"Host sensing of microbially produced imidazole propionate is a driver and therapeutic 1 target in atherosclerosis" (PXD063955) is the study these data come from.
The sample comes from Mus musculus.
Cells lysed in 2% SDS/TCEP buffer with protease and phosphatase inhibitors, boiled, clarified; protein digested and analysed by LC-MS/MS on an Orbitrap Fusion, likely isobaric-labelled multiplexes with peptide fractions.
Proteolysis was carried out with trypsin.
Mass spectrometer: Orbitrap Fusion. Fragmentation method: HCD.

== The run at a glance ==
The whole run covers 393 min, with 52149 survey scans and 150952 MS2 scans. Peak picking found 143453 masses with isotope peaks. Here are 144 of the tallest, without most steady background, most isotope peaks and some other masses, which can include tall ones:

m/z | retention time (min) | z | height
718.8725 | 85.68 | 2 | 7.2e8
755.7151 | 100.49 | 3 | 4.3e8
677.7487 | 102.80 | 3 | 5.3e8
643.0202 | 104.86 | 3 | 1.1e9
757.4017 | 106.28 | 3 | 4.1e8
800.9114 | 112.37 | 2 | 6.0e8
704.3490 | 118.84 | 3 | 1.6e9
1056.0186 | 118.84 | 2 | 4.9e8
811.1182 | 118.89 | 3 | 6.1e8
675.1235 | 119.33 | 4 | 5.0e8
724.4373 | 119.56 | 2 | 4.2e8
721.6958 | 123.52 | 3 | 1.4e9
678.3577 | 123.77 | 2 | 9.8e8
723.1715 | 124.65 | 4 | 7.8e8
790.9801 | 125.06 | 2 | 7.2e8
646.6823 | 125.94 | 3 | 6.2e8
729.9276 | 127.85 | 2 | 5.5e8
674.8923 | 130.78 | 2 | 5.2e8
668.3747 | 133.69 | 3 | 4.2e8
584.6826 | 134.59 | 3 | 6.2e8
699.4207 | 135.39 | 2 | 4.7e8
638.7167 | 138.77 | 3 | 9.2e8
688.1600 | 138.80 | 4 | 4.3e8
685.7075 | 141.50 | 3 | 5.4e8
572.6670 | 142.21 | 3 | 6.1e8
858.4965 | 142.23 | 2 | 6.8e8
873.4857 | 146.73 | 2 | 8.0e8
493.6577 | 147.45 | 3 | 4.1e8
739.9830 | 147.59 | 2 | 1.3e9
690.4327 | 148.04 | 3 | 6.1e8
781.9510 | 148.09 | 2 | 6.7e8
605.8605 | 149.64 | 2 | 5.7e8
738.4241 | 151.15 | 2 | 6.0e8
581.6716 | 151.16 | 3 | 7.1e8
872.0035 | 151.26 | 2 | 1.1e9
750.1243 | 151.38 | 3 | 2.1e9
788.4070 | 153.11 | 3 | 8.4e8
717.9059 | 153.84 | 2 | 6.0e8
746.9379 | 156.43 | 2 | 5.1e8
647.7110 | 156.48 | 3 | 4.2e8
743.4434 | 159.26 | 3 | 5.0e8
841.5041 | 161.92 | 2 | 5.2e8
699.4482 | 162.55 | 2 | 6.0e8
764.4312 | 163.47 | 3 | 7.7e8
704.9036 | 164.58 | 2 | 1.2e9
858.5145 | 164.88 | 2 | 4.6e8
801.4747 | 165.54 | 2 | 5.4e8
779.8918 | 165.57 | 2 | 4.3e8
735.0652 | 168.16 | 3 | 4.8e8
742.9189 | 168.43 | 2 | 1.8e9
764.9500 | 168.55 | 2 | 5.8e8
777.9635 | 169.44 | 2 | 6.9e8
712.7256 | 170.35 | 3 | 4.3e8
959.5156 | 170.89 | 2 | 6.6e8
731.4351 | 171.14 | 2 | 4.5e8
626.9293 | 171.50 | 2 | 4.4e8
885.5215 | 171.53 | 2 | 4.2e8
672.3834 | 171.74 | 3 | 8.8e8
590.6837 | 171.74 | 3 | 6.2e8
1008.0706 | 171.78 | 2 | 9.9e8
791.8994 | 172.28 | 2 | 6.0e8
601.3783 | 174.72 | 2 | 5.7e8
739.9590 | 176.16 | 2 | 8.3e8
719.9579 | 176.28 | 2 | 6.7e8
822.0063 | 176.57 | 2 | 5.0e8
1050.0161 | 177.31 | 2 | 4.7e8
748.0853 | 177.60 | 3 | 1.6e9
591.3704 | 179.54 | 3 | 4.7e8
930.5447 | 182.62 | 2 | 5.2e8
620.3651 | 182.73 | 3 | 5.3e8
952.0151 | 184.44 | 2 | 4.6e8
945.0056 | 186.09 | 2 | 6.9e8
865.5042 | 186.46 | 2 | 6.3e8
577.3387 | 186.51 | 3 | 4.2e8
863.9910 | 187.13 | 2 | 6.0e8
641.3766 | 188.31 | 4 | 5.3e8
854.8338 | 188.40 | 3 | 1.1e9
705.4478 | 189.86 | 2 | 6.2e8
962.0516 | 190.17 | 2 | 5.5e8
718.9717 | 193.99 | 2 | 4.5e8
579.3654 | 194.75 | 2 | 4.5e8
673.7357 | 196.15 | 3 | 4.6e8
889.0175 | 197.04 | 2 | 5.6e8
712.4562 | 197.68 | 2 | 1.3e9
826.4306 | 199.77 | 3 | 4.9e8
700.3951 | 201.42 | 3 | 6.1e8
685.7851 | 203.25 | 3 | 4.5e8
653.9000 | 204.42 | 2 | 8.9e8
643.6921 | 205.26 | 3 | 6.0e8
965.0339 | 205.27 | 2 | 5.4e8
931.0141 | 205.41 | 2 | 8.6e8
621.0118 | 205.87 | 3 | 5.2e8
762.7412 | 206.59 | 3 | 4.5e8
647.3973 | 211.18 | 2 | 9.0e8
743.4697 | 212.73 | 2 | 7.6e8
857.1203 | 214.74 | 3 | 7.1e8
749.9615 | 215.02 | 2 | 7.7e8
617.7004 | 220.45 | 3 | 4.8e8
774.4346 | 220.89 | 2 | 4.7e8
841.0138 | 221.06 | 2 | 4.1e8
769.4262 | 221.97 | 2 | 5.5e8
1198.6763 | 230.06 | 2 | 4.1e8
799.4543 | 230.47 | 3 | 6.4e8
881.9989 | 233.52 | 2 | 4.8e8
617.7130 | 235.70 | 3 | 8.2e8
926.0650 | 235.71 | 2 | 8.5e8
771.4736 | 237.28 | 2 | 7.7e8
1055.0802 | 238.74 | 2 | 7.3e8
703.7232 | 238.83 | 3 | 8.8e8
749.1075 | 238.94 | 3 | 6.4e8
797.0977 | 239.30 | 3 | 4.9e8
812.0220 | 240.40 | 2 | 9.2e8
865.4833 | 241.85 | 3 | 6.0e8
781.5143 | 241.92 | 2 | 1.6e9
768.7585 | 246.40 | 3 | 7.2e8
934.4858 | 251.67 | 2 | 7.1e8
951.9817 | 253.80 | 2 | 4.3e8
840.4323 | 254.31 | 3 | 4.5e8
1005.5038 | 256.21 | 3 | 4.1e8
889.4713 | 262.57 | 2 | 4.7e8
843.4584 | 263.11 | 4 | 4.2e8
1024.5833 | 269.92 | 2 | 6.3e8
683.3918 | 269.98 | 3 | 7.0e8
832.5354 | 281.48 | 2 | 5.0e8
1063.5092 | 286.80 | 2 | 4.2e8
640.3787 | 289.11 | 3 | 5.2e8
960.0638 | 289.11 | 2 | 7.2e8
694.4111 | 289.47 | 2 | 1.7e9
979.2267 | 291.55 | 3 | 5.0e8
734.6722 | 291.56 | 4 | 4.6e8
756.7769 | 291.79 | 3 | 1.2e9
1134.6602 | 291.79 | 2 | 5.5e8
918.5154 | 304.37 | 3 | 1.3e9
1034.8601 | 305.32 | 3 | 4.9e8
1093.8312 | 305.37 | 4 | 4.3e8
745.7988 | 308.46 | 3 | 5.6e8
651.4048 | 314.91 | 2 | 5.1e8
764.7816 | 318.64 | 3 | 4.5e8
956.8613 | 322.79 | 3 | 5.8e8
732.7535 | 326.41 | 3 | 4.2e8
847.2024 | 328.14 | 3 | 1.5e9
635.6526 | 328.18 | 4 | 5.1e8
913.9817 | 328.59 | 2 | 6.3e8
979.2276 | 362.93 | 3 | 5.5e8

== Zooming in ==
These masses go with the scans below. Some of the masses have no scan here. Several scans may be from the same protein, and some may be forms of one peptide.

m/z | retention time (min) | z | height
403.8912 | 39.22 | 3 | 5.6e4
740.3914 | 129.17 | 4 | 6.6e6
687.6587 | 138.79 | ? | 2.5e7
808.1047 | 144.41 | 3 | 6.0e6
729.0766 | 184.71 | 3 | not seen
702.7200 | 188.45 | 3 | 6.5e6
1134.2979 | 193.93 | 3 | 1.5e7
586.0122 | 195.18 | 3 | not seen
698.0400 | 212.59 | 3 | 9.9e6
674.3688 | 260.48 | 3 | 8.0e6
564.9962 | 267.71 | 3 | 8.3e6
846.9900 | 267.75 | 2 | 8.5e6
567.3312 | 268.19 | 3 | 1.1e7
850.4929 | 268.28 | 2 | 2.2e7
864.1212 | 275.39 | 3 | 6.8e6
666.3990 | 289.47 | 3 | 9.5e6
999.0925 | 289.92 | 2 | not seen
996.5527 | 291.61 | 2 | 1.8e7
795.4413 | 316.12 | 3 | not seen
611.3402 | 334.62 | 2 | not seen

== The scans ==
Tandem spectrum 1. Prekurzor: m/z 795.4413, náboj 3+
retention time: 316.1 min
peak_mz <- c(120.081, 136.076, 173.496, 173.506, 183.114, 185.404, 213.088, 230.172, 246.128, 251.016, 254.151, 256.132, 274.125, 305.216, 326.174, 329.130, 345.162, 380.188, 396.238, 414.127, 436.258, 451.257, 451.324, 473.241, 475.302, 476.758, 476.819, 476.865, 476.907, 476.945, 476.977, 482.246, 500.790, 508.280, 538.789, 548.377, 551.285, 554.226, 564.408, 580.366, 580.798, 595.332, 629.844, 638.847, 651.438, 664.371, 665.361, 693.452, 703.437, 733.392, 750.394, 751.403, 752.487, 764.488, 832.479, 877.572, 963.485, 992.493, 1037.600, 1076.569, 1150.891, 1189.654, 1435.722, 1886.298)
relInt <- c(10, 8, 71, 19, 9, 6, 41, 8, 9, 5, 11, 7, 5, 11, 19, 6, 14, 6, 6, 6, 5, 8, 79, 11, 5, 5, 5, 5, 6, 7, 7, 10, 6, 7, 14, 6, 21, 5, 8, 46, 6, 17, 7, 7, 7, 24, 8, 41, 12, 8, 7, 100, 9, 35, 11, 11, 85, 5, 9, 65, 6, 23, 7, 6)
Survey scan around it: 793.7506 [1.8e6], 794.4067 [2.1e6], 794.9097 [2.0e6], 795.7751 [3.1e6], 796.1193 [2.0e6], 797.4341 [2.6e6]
Fragment annotation:
451.324  y1 +K[TMTpro]
580.366  y2 +E
693.452  y3 +L
764.488  y4 +A
877.572  y5 +L
1037.600  y6 +C[Carbamidomethyl]
436.258  b1 +[TMTpro]-M
551.285  b2 +D
664.371  b3 +L
751.403  b4 +S
963.485  b6 +PD
1076.569  b7 +L
1189.654  b8 +I
733.392  b4-18
213.088  int. PD
246.128  int. C[Carbamidomethyl]L-28
274.125  int. C[Carbamidomethyl]L
326.174  int. PDL
345.162  int. AC[Carbamidomethyl]L
305.216  cleaved tag
Plausible peptides:
1. [TMTpro]-MDLSPDLISAC[Carbamidomethyl]LALEK[TMTpro] [confident]
Source protein: KN motif and ankyrin repeat domain-containing protein 2 (Kank2, Q8BX02)

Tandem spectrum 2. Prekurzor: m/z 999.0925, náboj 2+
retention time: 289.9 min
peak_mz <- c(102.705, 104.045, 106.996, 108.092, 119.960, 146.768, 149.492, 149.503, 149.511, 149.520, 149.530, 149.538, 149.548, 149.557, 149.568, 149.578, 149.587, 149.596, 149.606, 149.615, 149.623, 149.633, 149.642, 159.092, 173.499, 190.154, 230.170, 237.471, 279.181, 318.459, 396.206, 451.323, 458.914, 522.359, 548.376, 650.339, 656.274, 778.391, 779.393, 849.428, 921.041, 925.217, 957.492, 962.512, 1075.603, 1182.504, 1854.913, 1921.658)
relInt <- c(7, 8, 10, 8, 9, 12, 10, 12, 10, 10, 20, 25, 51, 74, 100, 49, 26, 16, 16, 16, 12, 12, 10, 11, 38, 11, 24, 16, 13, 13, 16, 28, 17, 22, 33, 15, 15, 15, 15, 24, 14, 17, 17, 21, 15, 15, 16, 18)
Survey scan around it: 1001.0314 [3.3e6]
Fragment annotation:
451.323  y1 +K[TMTpro]
522.359  y2 +A
650.339  b3 +[TMTpro]-TDE
778.391  b4 +Q
849.428  b5 +A
962.512  b6 +L
1075.603  b7 +L
779.393  b4 M+1
Plausible peptides:
1. [TMTpro]-TDEQALLSSILAK[TMTpro] [fairly confident]
Source protein: Ragulator complex protein LAMTOR1 (Lamtor1, Q9CQ22)

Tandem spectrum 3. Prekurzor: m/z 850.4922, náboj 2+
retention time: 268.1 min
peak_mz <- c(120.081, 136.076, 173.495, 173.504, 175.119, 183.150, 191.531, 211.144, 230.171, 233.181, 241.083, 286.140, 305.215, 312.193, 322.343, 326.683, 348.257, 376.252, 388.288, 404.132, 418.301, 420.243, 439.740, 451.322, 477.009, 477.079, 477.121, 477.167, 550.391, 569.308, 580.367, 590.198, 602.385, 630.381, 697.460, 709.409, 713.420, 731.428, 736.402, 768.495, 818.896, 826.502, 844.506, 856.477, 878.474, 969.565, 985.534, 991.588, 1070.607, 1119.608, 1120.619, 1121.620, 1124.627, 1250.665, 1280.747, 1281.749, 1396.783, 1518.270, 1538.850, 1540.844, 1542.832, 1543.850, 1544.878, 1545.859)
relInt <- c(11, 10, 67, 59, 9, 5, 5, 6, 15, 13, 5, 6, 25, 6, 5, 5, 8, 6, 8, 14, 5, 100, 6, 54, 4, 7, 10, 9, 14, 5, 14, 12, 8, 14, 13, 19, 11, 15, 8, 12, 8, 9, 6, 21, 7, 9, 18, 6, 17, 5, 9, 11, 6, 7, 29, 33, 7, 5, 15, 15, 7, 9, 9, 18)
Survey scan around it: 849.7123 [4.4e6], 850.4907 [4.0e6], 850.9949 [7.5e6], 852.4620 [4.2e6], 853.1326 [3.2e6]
Fragment annotation:
451.322  y1 +K[TMTpro]
580.367  y2 +E
709.409  y3 +E
856.477  y4 +F
969.565  y5 +L
1070.607  y6 +T
1280.747  y8 +PL
420.243  b1 +[TMTpro]-D
630.381  b3 +PL
731.428  b4 +T
844.506  b5 +L
991.588  b6 +F
1120.619  b7 +E
713.420  b4-18
826.502  b5-18
602.385  a3
312.193  int. PLT
120.081  immonium F
305.215  cleaved tag
1121.620  b7 M+1
1281.749  y8 M+1
Plausible peptides:
1. [TMTpro]-DPLTLFEEK[TMTpro] [confident]
Source protein: Glutamate--cysteine ligase catalytic subunit (Gclc, P97494)

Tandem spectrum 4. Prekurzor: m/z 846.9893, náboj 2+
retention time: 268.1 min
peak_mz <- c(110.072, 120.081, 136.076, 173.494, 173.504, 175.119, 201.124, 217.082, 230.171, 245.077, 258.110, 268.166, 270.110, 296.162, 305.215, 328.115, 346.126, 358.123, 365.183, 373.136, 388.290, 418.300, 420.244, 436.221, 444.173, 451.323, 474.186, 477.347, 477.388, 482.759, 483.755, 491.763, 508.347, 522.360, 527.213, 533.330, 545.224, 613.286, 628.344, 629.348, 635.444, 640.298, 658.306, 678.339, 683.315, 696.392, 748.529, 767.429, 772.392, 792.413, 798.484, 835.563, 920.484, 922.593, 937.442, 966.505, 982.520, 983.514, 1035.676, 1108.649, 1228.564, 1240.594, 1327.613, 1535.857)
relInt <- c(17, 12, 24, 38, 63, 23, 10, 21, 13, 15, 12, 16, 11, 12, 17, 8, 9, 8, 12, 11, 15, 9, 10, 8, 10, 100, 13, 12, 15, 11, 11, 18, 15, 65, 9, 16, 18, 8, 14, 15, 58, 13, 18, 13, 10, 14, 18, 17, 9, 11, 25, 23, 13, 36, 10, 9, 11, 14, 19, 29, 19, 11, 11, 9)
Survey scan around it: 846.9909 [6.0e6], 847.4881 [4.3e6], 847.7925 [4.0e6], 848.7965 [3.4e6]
Compared with scan 2, this peptide measures about 304.21 Da lighter. Shared peaks include that scan's y1 and y2. Moved by the same mass: that scan's b3 to 346.126, b4 to 474.186, b5 to 545.224, b6 to 658.306.
Fragment annotation:
451.323  y1 +K[TMTpro]
522.360  y2 +A
635.444  y3 +L
748.529  y4 +I
835.563  y5 +S
922.593  y6 +S
1035.676  y7 +L
217.082  b2 +TD
346.126  b3 +E
474.186  b4 +Q
545.224  b5 +A
658.306  b6 +L
328.115  b3-18
527.213  b5-18
640.298  b6-18
373.136  int. DEQ
444.173  int. DEQA
305.215  cleaved tag
Plausible peptides:
1. TDEQALLSSILAK[TMTpro] [confident]
Source protein: Ragulator complex protein LAMTOR1 (Lamtor1, Q9CQ22)

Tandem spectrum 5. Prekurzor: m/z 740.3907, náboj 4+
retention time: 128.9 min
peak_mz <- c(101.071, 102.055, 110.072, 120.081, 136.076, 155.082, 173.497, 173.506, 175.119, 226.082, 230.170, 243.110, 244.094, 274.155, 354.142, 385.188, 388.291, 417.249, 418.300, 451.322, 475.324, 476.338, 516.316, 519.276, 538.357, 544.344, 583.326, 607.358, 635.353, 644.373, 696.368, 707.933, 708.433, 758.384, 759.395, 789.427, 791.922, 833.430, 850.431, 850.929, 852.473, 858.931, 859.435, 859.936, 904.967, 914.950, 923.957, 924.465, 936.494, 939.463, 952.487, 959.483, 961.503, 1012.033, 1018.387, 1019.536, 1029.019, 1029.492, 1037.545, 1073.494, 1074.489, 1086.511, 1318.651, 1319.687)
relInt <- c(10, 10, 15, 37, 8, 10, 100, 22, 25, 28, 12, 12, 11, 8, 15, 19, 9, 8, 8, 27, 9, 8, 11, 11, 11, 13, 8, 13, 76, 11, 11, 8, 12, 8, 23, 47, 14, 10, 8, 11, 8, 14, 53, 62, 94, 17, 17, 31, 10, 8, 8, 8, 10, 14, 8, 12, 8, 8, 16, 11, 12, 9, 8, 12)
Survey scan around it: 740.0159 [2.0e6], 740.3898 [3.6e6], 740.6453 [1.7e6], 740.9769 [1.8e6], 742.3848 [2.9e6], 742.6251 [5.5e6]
Fragment annotation:
451.322  y1 +K[TMTpro]
538.357  y2 +S
852.473  y6
791.922  y12^2+
904.967  y14^2+ +PE
961.503  y15^2+ +L
1012.033  y16^2+ +T
418.300  b1 +[TMTpro]-L
475.324  b2 +G
635.353  b3 +C[Carbamidomethyl]
789.427  b5 +PG
936.494  b6 +F
1037.545  b7 +T
1019.536  b7-18
607.358  a3
226.082  int. EGG-18
244.094  int. EGG
102.055  immonium E
110.072  immonium H
120.081  immonium F
Plausible peptides:
1. [TMTpro]-LGC[Carbamidomethyl]PGFTLPEHRPNPEEGGASK[TMTpro] [confident]
Source protein: Glutamate--cysteine ligase catalytic subunit (Gclc, P97494)

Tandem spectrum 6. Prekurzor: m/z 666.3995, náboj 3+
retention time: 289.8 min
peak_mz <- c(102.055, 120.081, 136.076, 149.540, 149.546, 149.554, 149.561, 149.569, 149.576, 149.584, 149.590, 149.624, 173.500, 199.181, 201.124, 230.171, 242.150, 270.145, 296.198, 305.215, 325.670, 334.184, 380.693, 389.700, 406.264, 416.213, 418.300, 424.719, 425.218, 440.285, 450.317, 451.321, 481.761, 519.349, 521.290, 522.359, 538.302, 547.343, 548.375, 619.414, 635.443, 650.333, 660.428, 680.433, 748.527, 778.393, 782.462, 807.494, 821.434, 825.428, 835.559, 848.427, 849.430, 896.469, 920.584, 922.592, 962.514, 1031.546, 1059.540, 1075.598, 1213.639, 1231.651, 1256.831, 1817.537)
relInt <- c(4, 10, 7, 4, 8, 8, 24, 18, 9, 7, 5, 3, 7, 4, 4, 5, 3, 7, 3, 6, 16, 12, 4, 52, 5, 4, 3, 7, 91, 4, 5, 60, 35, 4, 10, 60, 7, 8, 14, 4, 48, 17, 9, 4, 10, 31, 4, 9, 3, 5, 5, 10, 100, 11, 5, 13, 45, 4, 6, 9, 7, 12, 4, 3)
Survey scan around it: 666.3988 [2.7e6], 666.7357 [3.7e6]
Same neutral mass as scan 2, at another charge and at about the same time. The peaks in common include scan 2's b3, b4, b5, b6, b7, y1 and y2.
Fragment annotation:
451.321  y1 +K[TMTpro]
522.359  y2 +A
635.443  y3 +L
748.527  y4 +I
835.559  y5 +S
922.592  y6 +S
406.264  b1 +[TMTpro]-T
521.290  b2 +D
650.333  b3 +E
778.393  b4 +Q
849.430  b5 +A
962.514  b6 +L
1075.598  b7 +L
1231.651  b9-18
821.434  a5
201.124  int. LS
102.055  immonium E
305.215  cleaved tag
Plausible peptides:
1. [TMTpro]-TDEQALLSSILAK[TMTpro] [confident]
Source protein: Ragulator complex protein LAMTOR1 (Lamtor1, Q9CQ22)

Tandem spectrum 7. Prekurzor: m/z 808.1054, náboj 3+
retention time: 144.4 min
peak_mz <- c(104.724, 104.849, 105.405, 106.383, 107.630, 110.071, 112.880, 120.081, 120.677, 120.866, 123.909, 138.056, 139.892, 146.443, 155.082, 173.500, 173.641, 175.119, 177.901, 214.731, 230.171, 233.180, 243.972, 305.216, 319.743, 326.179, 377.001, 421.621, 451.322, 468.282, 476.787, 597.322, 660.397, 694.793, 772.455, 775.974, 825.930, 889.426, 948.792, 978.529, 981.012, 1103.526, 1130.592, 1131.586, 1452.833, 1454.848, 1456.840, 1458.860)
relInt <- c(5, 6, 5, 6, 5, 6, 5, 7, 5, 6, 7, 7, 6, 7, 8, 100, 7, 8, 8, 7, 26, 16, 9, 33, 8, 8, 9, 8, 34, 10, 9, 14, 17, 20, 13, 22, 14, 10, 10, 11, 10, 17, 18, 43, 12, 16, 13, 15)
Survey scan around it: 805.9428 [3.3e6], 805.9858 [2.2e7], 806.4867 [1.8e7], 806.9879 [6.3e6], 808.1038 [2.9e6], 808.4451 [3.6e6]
Fragment annotation:
451.322  y1 +K[TMTpro]
772.455  y4 +FSS
660.397  y6^2+ +K[TMTpro]D
468.282  b1 +[TMTpro]-Y
597.322  b2 +E
889.426  b4 +YE
1103.526  b6 +VD
825.930  b8^2+ +K[TMTpro]D
120.081  immonium F
305.216  cleaved tag
Plausible peptides:
1. [TMTpro]-YEYEVDK[TMTpro]DFSSK[TMTpro] [confident]
Source protein: Endoplasmic reticulum-Golgi intermediate compartment protein 2 (Ergic2, Q9CR89)

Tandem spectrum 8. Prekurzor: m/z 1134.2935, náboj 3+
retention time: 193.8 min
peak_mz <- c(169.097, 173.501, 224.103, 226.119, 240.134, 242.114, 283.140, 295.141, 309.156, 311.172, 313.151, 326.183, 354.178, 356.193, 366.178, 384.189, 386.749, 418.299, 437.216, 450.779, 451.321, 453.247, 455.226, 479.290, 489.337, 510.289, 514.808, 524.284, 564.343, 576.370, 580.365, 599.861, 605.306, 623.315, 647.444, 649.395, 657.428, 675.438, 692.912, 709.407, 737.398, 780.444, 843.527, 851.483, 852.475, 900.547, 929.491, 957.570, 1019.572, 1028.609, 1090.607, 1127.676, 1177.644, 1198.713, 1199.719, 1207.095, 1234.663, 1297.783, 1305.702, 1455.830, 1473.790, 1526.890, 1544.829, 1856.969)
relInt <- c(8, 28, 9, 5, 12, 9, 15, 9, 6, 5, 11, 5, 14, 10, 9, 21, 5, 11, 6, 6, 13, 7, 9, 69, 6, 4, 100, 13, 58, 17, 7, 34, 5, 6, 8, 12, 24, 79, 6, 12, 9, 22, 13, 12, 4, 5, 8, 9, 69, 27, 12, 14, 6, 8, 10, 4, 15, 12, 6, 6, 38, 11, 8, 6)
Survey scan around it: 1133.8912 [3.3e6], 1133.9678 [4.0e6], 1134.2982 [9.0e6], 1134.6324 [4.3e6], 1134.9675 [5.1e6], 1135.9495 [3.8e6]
Fragment annotation:
1127.676  y6
564.343  y6^2+
1198.713  y7 +A
599.861  y7^2+
1305.702  y19^2+
453.247  b5^2+
1199.719  y7 M+1
Plausible peptides:
1. [TMTpro]-EVTRDASILTIPMHFWALFYPK[TMTpro]R isolated at M+1 [doubtful]
Source protein: Piwi-like protein 2 (Piwil2, Q8CDG1), if the peptide is right

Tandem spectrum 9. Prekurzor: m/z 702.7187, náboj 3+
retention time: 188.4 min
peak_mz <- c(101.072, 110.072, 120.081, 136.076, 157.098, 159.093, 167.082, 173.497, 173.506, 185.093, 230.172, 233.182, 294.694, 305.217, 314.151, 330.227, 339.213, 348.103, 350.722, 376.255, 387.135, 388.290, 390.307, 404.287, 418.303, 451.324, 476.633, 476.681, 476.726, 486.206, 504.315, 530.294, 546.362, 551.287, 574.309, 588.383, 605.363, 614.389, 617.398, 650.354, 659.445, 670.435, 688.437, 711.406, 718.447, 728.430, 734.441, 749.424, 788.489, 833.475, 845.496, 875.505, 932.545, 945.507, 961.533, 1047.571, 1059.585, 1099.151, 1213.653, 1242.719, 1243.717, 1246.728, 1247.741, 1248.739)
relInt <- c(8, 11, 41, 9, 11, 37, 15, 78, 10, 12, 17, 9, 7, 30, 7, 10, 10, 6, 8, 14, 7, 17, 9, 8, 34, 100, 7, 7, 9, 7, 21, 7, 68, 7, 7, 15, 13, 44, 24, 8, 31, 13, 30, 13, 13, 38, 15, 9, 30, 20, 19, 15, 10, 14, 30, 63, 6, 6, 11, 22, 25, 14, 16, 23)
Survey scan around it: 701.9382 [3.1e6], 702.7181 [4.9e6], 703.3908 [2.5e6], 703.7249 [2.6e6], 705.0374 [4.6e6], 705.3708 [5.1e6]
Fragment annotation:
451.324  y1 +K[TMTpro]
614.389  y2 +Y
728.430  y3 +N
875.505  y4 +F
1059.585  y6 +PS
530.294  y6^2+
418.303  b1 +[TMTpro]-L
546.362  b2 +Q
659.445  b3 +I
788.489  b4 +E
932.545  b6 +GS
1047.571  b7 +D
711.406  y3-17
945.507  y5-17
1213.653  b9-18
390.307  a1
157.098  int. PS-28
167.082  int. PS-18
185.093  int. PS
101.072  immonium Q
120.081  immonium F
136.076  immonium Y
305.217  cleaved tag
Plausible peptides:
1. [TMTpro]-LQIEGSDPSFNYK[TMTpro] [confident]
Source protein: Ankyrin repeat domain 50 (Ankrd50, F7BE84)

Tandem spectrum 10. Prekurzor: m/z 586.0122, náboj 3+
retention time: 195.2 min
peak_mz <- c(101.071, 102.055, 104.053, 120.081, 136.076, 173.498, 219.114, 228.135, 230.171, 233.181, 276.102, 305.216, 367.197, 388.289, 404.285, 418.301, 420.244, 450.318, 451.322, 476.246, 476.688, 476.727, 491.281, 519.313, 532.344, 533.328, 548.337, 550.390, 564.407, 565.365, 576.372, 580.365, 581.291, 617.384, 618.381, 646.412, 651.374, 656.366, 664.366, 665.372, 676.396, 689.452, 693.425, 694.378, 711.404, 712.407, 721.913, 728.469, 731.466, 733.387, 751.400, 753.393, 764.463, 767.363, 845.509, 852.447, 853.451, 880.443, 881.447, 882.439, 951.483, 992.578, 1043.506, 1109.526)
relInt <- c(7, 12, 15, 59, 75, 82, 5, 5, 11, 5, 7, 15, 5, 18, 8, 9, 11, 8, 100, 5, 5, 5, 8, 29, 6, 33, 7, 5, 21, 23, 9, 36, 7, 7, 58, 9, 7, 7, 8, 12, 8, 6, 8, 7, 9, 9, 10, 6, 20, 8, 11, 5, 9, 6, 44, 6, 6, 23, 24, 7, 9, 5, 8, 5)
Fragment annotation:
451.322  y1 +K[TMTpro]
565.365  y2 +N
693.425  y3 +Q
764.463  y4 +A
404.285  b1 +[TMTpro]-V
519.313  b2 +D
618.381  b3 +V
731.466  b4 +I
845.509  b5 +N
992.578  b6 +F
548.337  y2-17
676.396  y3-17
101.071  immonium Q
120.081  immonium F
305.216  cleaved tag
Plausible peptides:
1. [TMTpro]-VDVINFAQNK[TMTpro] [confident]
Source protein: Protein transport protein Sec16A (Sec16a, E9QAT4)

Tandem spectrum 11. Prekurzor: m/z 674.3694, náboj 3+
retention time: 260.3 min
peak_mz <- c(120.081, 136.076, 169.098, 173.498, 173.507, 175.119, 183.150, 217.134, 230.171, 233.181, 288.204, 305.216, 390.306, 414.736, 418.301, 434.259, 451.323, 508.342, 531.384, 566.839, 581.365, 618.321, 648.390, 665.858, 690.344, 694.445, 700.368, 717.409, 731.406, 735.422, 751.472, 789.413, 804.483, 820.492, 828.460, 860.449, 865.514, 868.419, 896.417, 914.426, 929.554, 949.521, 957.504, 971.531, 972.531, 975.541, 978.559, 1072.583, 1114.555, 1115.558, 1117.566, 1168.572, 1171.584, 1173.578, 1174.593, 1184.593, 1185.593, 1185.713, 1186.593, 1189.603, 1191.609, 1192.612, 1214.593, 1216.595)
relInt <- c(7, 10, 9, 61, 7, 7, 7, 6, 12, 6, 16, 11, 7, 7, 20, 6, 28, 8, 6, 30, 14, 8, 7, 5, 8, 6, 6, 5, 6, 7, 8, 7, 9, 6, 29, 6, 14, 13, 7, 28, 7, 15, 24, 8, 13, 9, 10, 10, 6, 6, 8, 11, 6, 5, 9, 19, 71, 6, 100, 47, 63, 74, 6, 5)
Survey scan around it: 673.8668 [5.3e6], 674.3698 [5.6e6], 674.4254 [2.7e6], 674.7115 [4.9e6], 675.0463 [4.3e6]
Fragment annotation:
175.119  y1 +R
288.204  y2 +I
618.321  y5 +SDQ
731.406  y6 +L
828.460  y7 +P
414.736  y7^2+
1072.583  y9 +PF
434.259  b1 +[TMTpro]-E
648.390  b3 +TL
735.422  b4 +S
949.521  b6 +VD
717.409  b4-18
120.081  immonium F
305.216  cleaved tag
Plausible peptides:
1. [TMTpro]-ETLSVDPFPLSDQIR [confident]
Source protein: Protein transport protein Sec16A (Sec16a, E9QAT4)

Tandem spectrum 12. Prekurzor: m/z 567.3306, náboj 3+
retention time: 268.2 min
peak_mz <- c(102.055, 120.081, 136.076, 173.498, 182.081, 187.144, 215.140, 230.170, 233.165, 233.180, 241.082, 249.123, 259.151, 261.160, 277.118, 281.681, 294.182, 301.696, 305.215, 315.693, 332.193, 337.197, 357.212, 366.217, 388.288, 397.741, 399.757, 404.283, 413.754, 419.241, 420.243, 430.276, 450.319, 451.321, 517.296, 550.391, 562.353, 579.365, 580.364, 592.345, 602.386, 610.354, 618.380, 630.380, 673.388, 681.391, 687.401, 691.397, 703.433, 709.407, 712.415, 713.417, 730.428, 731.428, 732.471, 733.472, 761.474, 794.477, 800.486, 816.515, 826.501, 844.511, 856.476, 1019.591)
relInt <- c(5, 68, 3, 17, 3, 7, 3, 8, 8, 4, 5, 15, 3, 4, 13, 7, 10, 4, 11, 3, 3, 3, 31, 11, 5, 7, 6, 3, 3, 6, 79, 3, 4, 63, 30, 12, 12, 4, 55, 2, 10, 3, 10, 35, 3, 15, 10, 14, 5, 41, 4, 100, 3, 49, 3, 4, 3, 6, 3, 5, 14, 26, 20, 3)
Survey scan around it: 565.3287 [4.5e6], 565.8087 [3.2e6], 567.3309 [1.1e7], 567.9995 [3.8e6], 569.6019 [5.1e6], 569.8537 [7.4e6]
Same neutral mass as scan 3, at another charge and at about the same time. Shared peaks include scan 3's b1, b3, b4, b5, y1, y2, y3 and y4.
Fragment annotation:
451.321  y1 +K[TMTpro]
580.364  y2 +E
709.407  y3 +E
856.476  y4 +F
592.345  y7^2+ +LTL
420.243  b1 +[TMTpro]-D
517.296  b2 +P
630.380  b3 +L
731.428  b4 +T
844.511  b5 +L
562.353  y2-18
281.681  y2-18^2+
691.397  y3-18
713.417  b4-18
826.501  b5-18
602.386  a3
703.433  a4
816.515  a5
187.144  int. LT-28
215.140  int. LT
233.165  int. LF-28
249.123  int. FE-28
261.160  int. LF
277.118  int. FE
102.055  immonium E
120.081  immonium F
305.215  cleaved tag
Plausible peptides:
1. [TMTpro]-DPLTLFEEK[TMTpro] [confident]
Source protein: Glutamate--cysteine ligase catalytic subunit (Gclc, P97494)

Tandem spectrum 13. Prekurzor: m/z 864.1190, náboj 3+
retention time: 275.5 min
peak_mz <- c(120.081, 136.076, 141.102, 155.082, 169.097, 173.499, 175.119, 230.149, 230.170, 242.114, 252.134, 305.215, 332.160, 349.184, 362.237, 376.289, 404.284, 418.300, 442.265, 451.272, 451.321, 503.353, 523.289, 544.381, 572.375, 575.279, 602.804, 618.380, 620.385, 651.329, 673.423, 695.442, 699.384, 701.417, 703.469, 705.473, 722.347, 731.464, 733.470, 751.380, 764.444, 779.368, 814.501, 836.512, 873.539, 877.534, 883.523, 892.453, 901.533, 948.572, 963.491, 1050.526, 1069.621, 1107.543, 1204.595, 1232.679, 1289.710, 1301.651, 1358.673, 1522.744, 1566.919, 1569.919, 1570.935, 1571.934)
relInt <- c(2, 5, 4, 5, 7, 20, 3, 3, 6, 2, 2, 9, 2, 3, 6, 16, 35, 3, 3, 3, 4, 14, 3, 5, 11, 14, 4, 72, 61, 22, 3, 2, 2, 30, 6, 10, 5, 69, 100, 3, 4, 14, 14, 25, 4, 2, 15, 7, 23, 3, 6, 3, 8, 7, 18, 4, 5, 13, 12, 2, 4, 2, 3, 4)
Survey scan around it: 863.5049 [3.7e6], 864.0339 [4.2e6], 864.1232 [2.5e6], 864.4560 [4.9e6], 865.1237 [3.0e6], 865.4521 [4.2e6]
Fragment annotation:
175.119  y1 +R
349.184  y3 +SS
575.279  y5 +PE
722.347  y6 +F
779.368  y7 +G
892.453  y8 +L
963.491  y9 +A
1050.526  y10 +S
1107.543  y11 +G
1204.595  y12 +P
602.804  y12^2+
1301.651  y13 +P
651.329  y13^2+
1358.673  y14 +G
362.237  b1 +[TMTpro]-G
572.375  b3 +PL
701.417  b4 +E
814.501  b5 +L
901.533  b6 +S
1069.621  b8 +PA
1232.679  b9 +Y
1289.710  b10 +G
332.160  y3-17
883.523  b6-18
544.381  a3
673.423  a4
873.539  a6
242.114  int. PGS
252.134  int. GPP
523.289  int. PPGSAL
120.081  immonium F
136.076  immonium Y
305.215  cleaved tag
Plausible peptides:
1. [TMTpro]-GPLELSPAYGPPGSALGFPESSR [confident]
Source protein: Protein transport protein Sec16A (Sec16a, E9QAT4)

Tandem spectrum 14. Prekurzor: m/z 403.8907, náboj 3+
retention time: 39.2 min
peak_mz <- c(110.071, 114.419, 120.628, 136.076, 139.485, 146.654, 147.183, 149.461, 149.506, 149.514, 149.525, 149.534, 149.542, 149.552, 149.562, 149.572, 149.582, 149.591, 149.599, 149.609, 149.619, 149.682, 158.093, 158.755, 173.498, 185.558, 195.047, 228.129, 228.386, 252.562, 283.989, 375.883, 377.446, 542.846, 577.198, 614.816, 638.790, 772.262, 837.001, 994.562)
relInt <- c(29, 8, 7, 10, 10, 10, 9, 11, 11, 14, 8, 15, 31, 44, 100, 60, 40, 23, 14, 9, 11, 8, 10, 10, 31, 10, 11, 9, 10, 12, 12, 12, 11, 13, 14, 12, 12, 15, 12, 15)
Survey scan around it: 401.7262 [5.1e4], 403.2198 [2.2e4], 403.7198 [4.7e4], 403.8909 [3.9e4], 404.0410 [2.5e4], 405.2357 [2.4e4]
Fragment annotation: none made
Plausible peptides: unidentified

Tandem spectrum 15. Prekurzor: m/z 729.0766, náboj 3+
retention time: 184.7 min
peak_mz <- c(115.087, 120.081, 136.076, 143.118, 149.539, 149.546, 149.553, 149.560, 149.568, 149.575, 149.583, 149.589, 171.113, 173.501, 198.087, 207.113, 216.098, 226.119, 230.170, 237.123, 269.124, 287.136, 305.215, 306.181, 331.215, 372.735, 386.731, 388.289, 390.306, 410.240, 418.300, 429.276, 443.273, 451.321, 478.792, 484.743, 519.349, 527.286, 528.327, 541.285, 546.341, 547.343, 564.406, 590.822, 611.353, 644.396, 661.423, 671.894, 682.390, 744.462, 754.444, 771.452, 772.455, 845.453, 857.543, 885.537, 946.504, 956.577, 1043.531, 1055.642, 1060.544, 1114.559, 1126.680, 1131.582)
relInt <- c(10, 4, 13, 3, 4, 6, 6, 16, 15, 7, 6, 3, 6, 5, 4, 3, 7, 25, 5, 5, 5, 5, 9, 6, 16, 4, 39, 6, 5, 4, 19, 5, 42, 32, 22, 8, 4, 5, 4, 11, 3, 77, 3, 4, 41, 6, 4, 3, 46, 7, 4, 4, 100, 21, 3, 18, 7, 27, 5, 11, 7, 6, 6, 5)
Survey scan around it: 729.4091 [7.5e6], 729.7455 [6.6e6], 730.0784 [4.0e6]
Fragment annotation:
451.321  y1 +K[TMTpro]
564.406  y2 +L
418.300  b1 +[TMTpro]-I
547.343  b2 +E
644.396  b3 +P
772.455  b4 +Q
754.444  b4-18
390.306  a1
519.349  a2
744.462  a4
120.081  immonium F
305.215  cleaved tag
Plausible peptides:
1. [TMTpro]-IEPQFEEIAEMLK[TMTpro] [tentative]
Source protein: Coagulation factor VIII (F8, Q06194), if the peptide is right

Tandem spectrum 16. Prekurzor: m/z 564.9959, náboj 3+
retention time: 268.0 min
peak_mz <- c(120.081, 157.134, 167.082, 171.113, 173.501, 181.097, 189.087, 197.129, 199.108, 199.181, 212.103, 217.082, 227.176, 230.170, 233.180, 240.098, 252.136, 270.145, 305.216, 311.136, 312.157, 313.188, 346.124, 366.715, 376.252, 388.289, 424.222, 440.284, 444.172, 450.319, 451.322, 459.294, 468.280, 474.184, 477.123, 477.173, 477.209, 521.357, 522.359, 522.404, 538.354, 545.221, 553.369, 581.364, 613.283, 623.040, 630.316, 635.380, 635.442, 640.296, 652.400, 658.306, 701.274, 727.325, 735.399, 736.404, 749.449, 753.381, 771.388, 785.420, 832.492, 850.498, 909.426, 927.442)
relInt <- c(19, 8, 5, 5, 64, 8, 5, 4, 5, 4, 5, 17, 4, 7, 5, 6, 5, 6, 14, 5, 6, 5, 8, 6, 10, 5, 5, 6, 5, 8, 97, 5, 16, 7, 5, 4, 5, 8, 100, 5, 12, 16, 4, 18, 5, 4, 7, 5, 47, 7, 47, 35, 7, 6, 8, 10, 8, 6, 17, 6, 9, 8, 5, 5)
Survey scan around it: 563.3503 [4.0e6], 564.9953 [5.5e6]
Same neutral mass as scan 4, at another charge and at about the same time. Recurring here: scan 4's b2, b3, b4, b5, b6, y1, y2 and y3.
Fragment annotation:
451.322  y1 +K[TMTpro]
522.359  y2 +A
635.442  y3 +L
217.082  b2 +TD
346.124  b3 +E
474.184  b4 +Q
545.221  b5 +A
658.306  b6 +L
771.388  b7 +L
640.296  b6-18
753.381  b7-18
927.442  b9-18
189.087  a2
199.181  int. LL-28
227.176  int. LL
313.188  int. QAL
444.172  int. DEQA
305.216  cleaved tag
Plausible peptides:
1. TDEQALLSSILAK[TMTpro] [confident]
Source protein: Ragulator complex protein LAMTOR1 (Lamtor1, Q9CQ22)

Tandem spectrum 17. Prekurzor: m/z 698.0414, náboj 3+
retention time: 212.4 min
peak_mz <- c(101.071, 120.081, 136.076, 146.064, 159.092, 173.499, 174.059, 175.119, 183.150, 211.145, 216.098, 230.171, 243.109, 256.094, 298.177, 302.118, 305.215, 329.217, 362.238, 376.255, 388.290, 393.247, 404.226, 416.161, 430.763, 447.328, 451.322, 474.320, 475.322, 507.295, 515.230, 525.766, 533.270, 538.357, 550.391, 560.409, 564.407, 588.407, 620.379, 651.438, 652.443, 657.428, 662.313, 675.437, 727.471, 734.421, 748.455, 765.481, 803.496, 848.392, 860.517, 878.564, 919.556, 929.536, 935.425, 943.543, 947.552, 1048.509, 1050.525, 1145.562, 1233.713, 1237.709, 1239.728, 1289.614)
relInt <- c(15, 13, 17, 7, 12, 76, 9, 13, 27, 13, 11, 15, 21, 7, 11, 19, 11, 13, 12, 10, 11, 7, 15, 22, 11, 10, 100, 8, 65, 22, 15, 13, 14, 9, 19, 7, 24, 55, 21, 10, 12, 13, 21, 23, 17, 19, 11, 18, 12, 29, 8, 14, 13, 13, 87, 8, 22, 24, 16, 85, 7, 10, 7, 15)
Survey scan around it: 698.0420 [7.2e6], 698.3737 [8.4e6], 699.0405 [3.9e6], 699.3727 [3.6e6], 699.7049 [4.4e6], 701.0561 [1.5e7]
Fragment annotation:
175.119  y1 +R
404.226  y3 +TQ
533.270  y4 +E
662.313  y5 +E
848.392  y6 +W
935.425  y7 +S
1048.509  y8 +L
1145.562  y9 +P
1289.614  y11 +GS
362.238  b1 +[TMTpro]-G
475.322  b2 +L
588.407  b3 +L
675.437  b4 +S
803.496  b5 +Q
860.517  b6 +G
947.552  b7 +S
657.428  b4-18
929.536  b7-18
447.328  a2
560.409  a3
919.556  a7
183.150  int. PL-28
211.145  int. PL
216.098  int. SQ
298.177  int. SPL
101.071  immonium Q
159.092  immonium W
305.215  cleaved tag
Plausible peptides:
1. [TMTpro]-GLLSQGSPLSWEETQR [confident]
Source protein: Glutamate--cysteine ligase catalytic subunit (Gclc, P97494)

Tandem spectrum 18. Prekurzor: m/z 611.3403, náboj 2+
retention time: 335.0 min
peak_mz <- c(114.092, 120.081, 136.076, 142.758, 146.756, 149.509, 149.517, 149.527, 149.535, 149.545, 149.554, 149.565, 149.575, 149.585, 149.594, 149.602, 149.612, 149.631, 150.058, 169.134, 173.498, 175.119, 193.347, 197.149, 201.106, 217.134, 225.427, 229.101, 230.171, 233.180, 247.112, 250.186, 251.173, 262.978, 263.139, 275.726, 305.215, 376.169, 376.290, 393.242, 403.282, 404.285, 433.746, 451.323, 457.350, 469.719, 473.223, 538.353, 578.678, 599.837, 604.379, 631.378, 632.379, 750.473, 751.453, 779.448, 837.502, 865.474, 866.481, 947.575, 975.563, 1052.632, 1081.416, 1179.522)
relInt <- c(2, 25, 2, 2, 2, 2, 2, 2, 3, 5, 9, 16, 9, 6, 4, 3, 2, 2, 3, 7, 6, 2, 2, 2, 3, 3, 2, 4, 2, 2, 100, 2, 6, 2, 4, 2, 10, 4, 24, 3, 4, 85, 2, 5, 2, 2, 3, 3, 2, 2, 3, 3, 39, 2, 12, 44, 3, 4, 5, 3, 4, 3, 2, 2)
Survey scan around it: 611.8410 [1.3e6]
Fragment annotation:
150.058  y1 +M
247.112  y2 +P
404.285  b1 +[TMTpro]-V
632.379  b3 +PM
779.448  b4 +F
975.563  b6 +PV
229.101  y2-18
376.290  a1
604.379  a3
751.453  a4
947.575  a6
376.169  int. PMF
473.223  int. PMFP
120.081  immonium F
305.215  cleaved tag
Plausible peptides:
1. [TMTpro]-VPMFPVPM [fairly confident]
Source protein: Protein transport protein Sec16A (Sec16a, E9QAT4)

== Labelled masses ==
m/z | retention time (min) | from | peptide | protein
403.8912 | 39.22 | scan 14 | not assigned | -
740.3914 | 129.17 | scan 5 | [TMTpro]-LGC[Carbamidomethyl]PGFTLPEHRPNPEEGGASK[TMTpro] | Gclc
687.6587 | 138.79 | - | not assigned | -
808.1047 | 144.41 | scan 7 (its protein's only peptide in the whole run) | [TMTpro]-YEYEVDK[TMTpro]DFSSK[TMTpro] | Ergic2 (rests on one peptide)
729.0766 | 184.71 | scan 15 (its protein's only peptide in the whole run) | [TMTpro]-IEPQFEEIAEMLK[TMTpro] (uncertain) | F8, if the peptide is right (rests on one peptide)
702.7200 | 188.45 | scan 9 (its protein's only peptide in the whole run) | [TMTpro]-LQIEGSDPSFNYK[TMTpro] | Ankrd50 (rests on one peptide)
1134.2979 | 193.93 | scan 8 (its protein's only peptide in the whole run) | [TMTpro]-EVTRDASILTIPMHFWALFYPK[TMTpro]R isolated at M+1 (only a guess) | Piwil2, if the peptide is right (rests on one peptide)
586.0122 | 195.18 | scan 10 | [TMTpro]-VDVINFAQNK[TMTpro] | Sec16a
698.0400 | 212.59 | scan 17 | [TMTpro]-GLLSQGSPLSWEETQR | Gclc
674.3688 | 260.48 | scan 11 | [TMTpro]-ETLSVDPFPLSDQIR | Sec16a
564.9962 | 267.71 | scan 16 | TDEQALLSSILAK[TMTpro] | Lamtor1
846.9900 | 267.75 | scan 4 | TDEQALLSSILAK[TMTpro] | Lamtor1
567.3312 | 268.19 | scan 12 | [TMTpro]-DPLTLFEEK[TMTpro] | Gclc
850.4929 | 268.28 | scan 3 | [TMTpro]-DPLTLFEEK[TMTpro] | Gclc
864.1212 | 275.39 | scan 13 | [TMTpro]-GPLELSPAYGPPGSALGFPESSR | Sec16a
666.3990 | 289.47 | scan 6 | [TMTpro]-TDEQALLSSILAK[TMTpro] | Lamtor1
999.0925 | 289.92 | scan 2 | [TMTpro]-TDEQALLSSILAK[TMTpro] | Lamtor1
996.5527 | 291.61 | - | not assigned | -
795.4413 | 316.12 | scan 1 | [TMTpro]-MDLSPDLISAC[Carbamidomethyl]LALEK[TMTpro] | Kank2
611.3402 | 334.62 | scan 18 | [TMTpro]-VPMFPVPM | Sec16a

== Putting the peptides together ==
- Scans 3, 5, 12 and 17: 3 peptides of Glutamate--cysteine ligase catalytic subunit (Gclc, P97494). These scans cover residues 2-17, 150-171 and 378-386 of its 637 residues.
- Scans 10, 11, 13 and 18: 4 peptides of Protein transport protein Sec16A (Sec16a, E9QAT4). These scans cover residues 489-503, 1524-1533, 1980-1987 and 1990-2012 of its 2357 residues.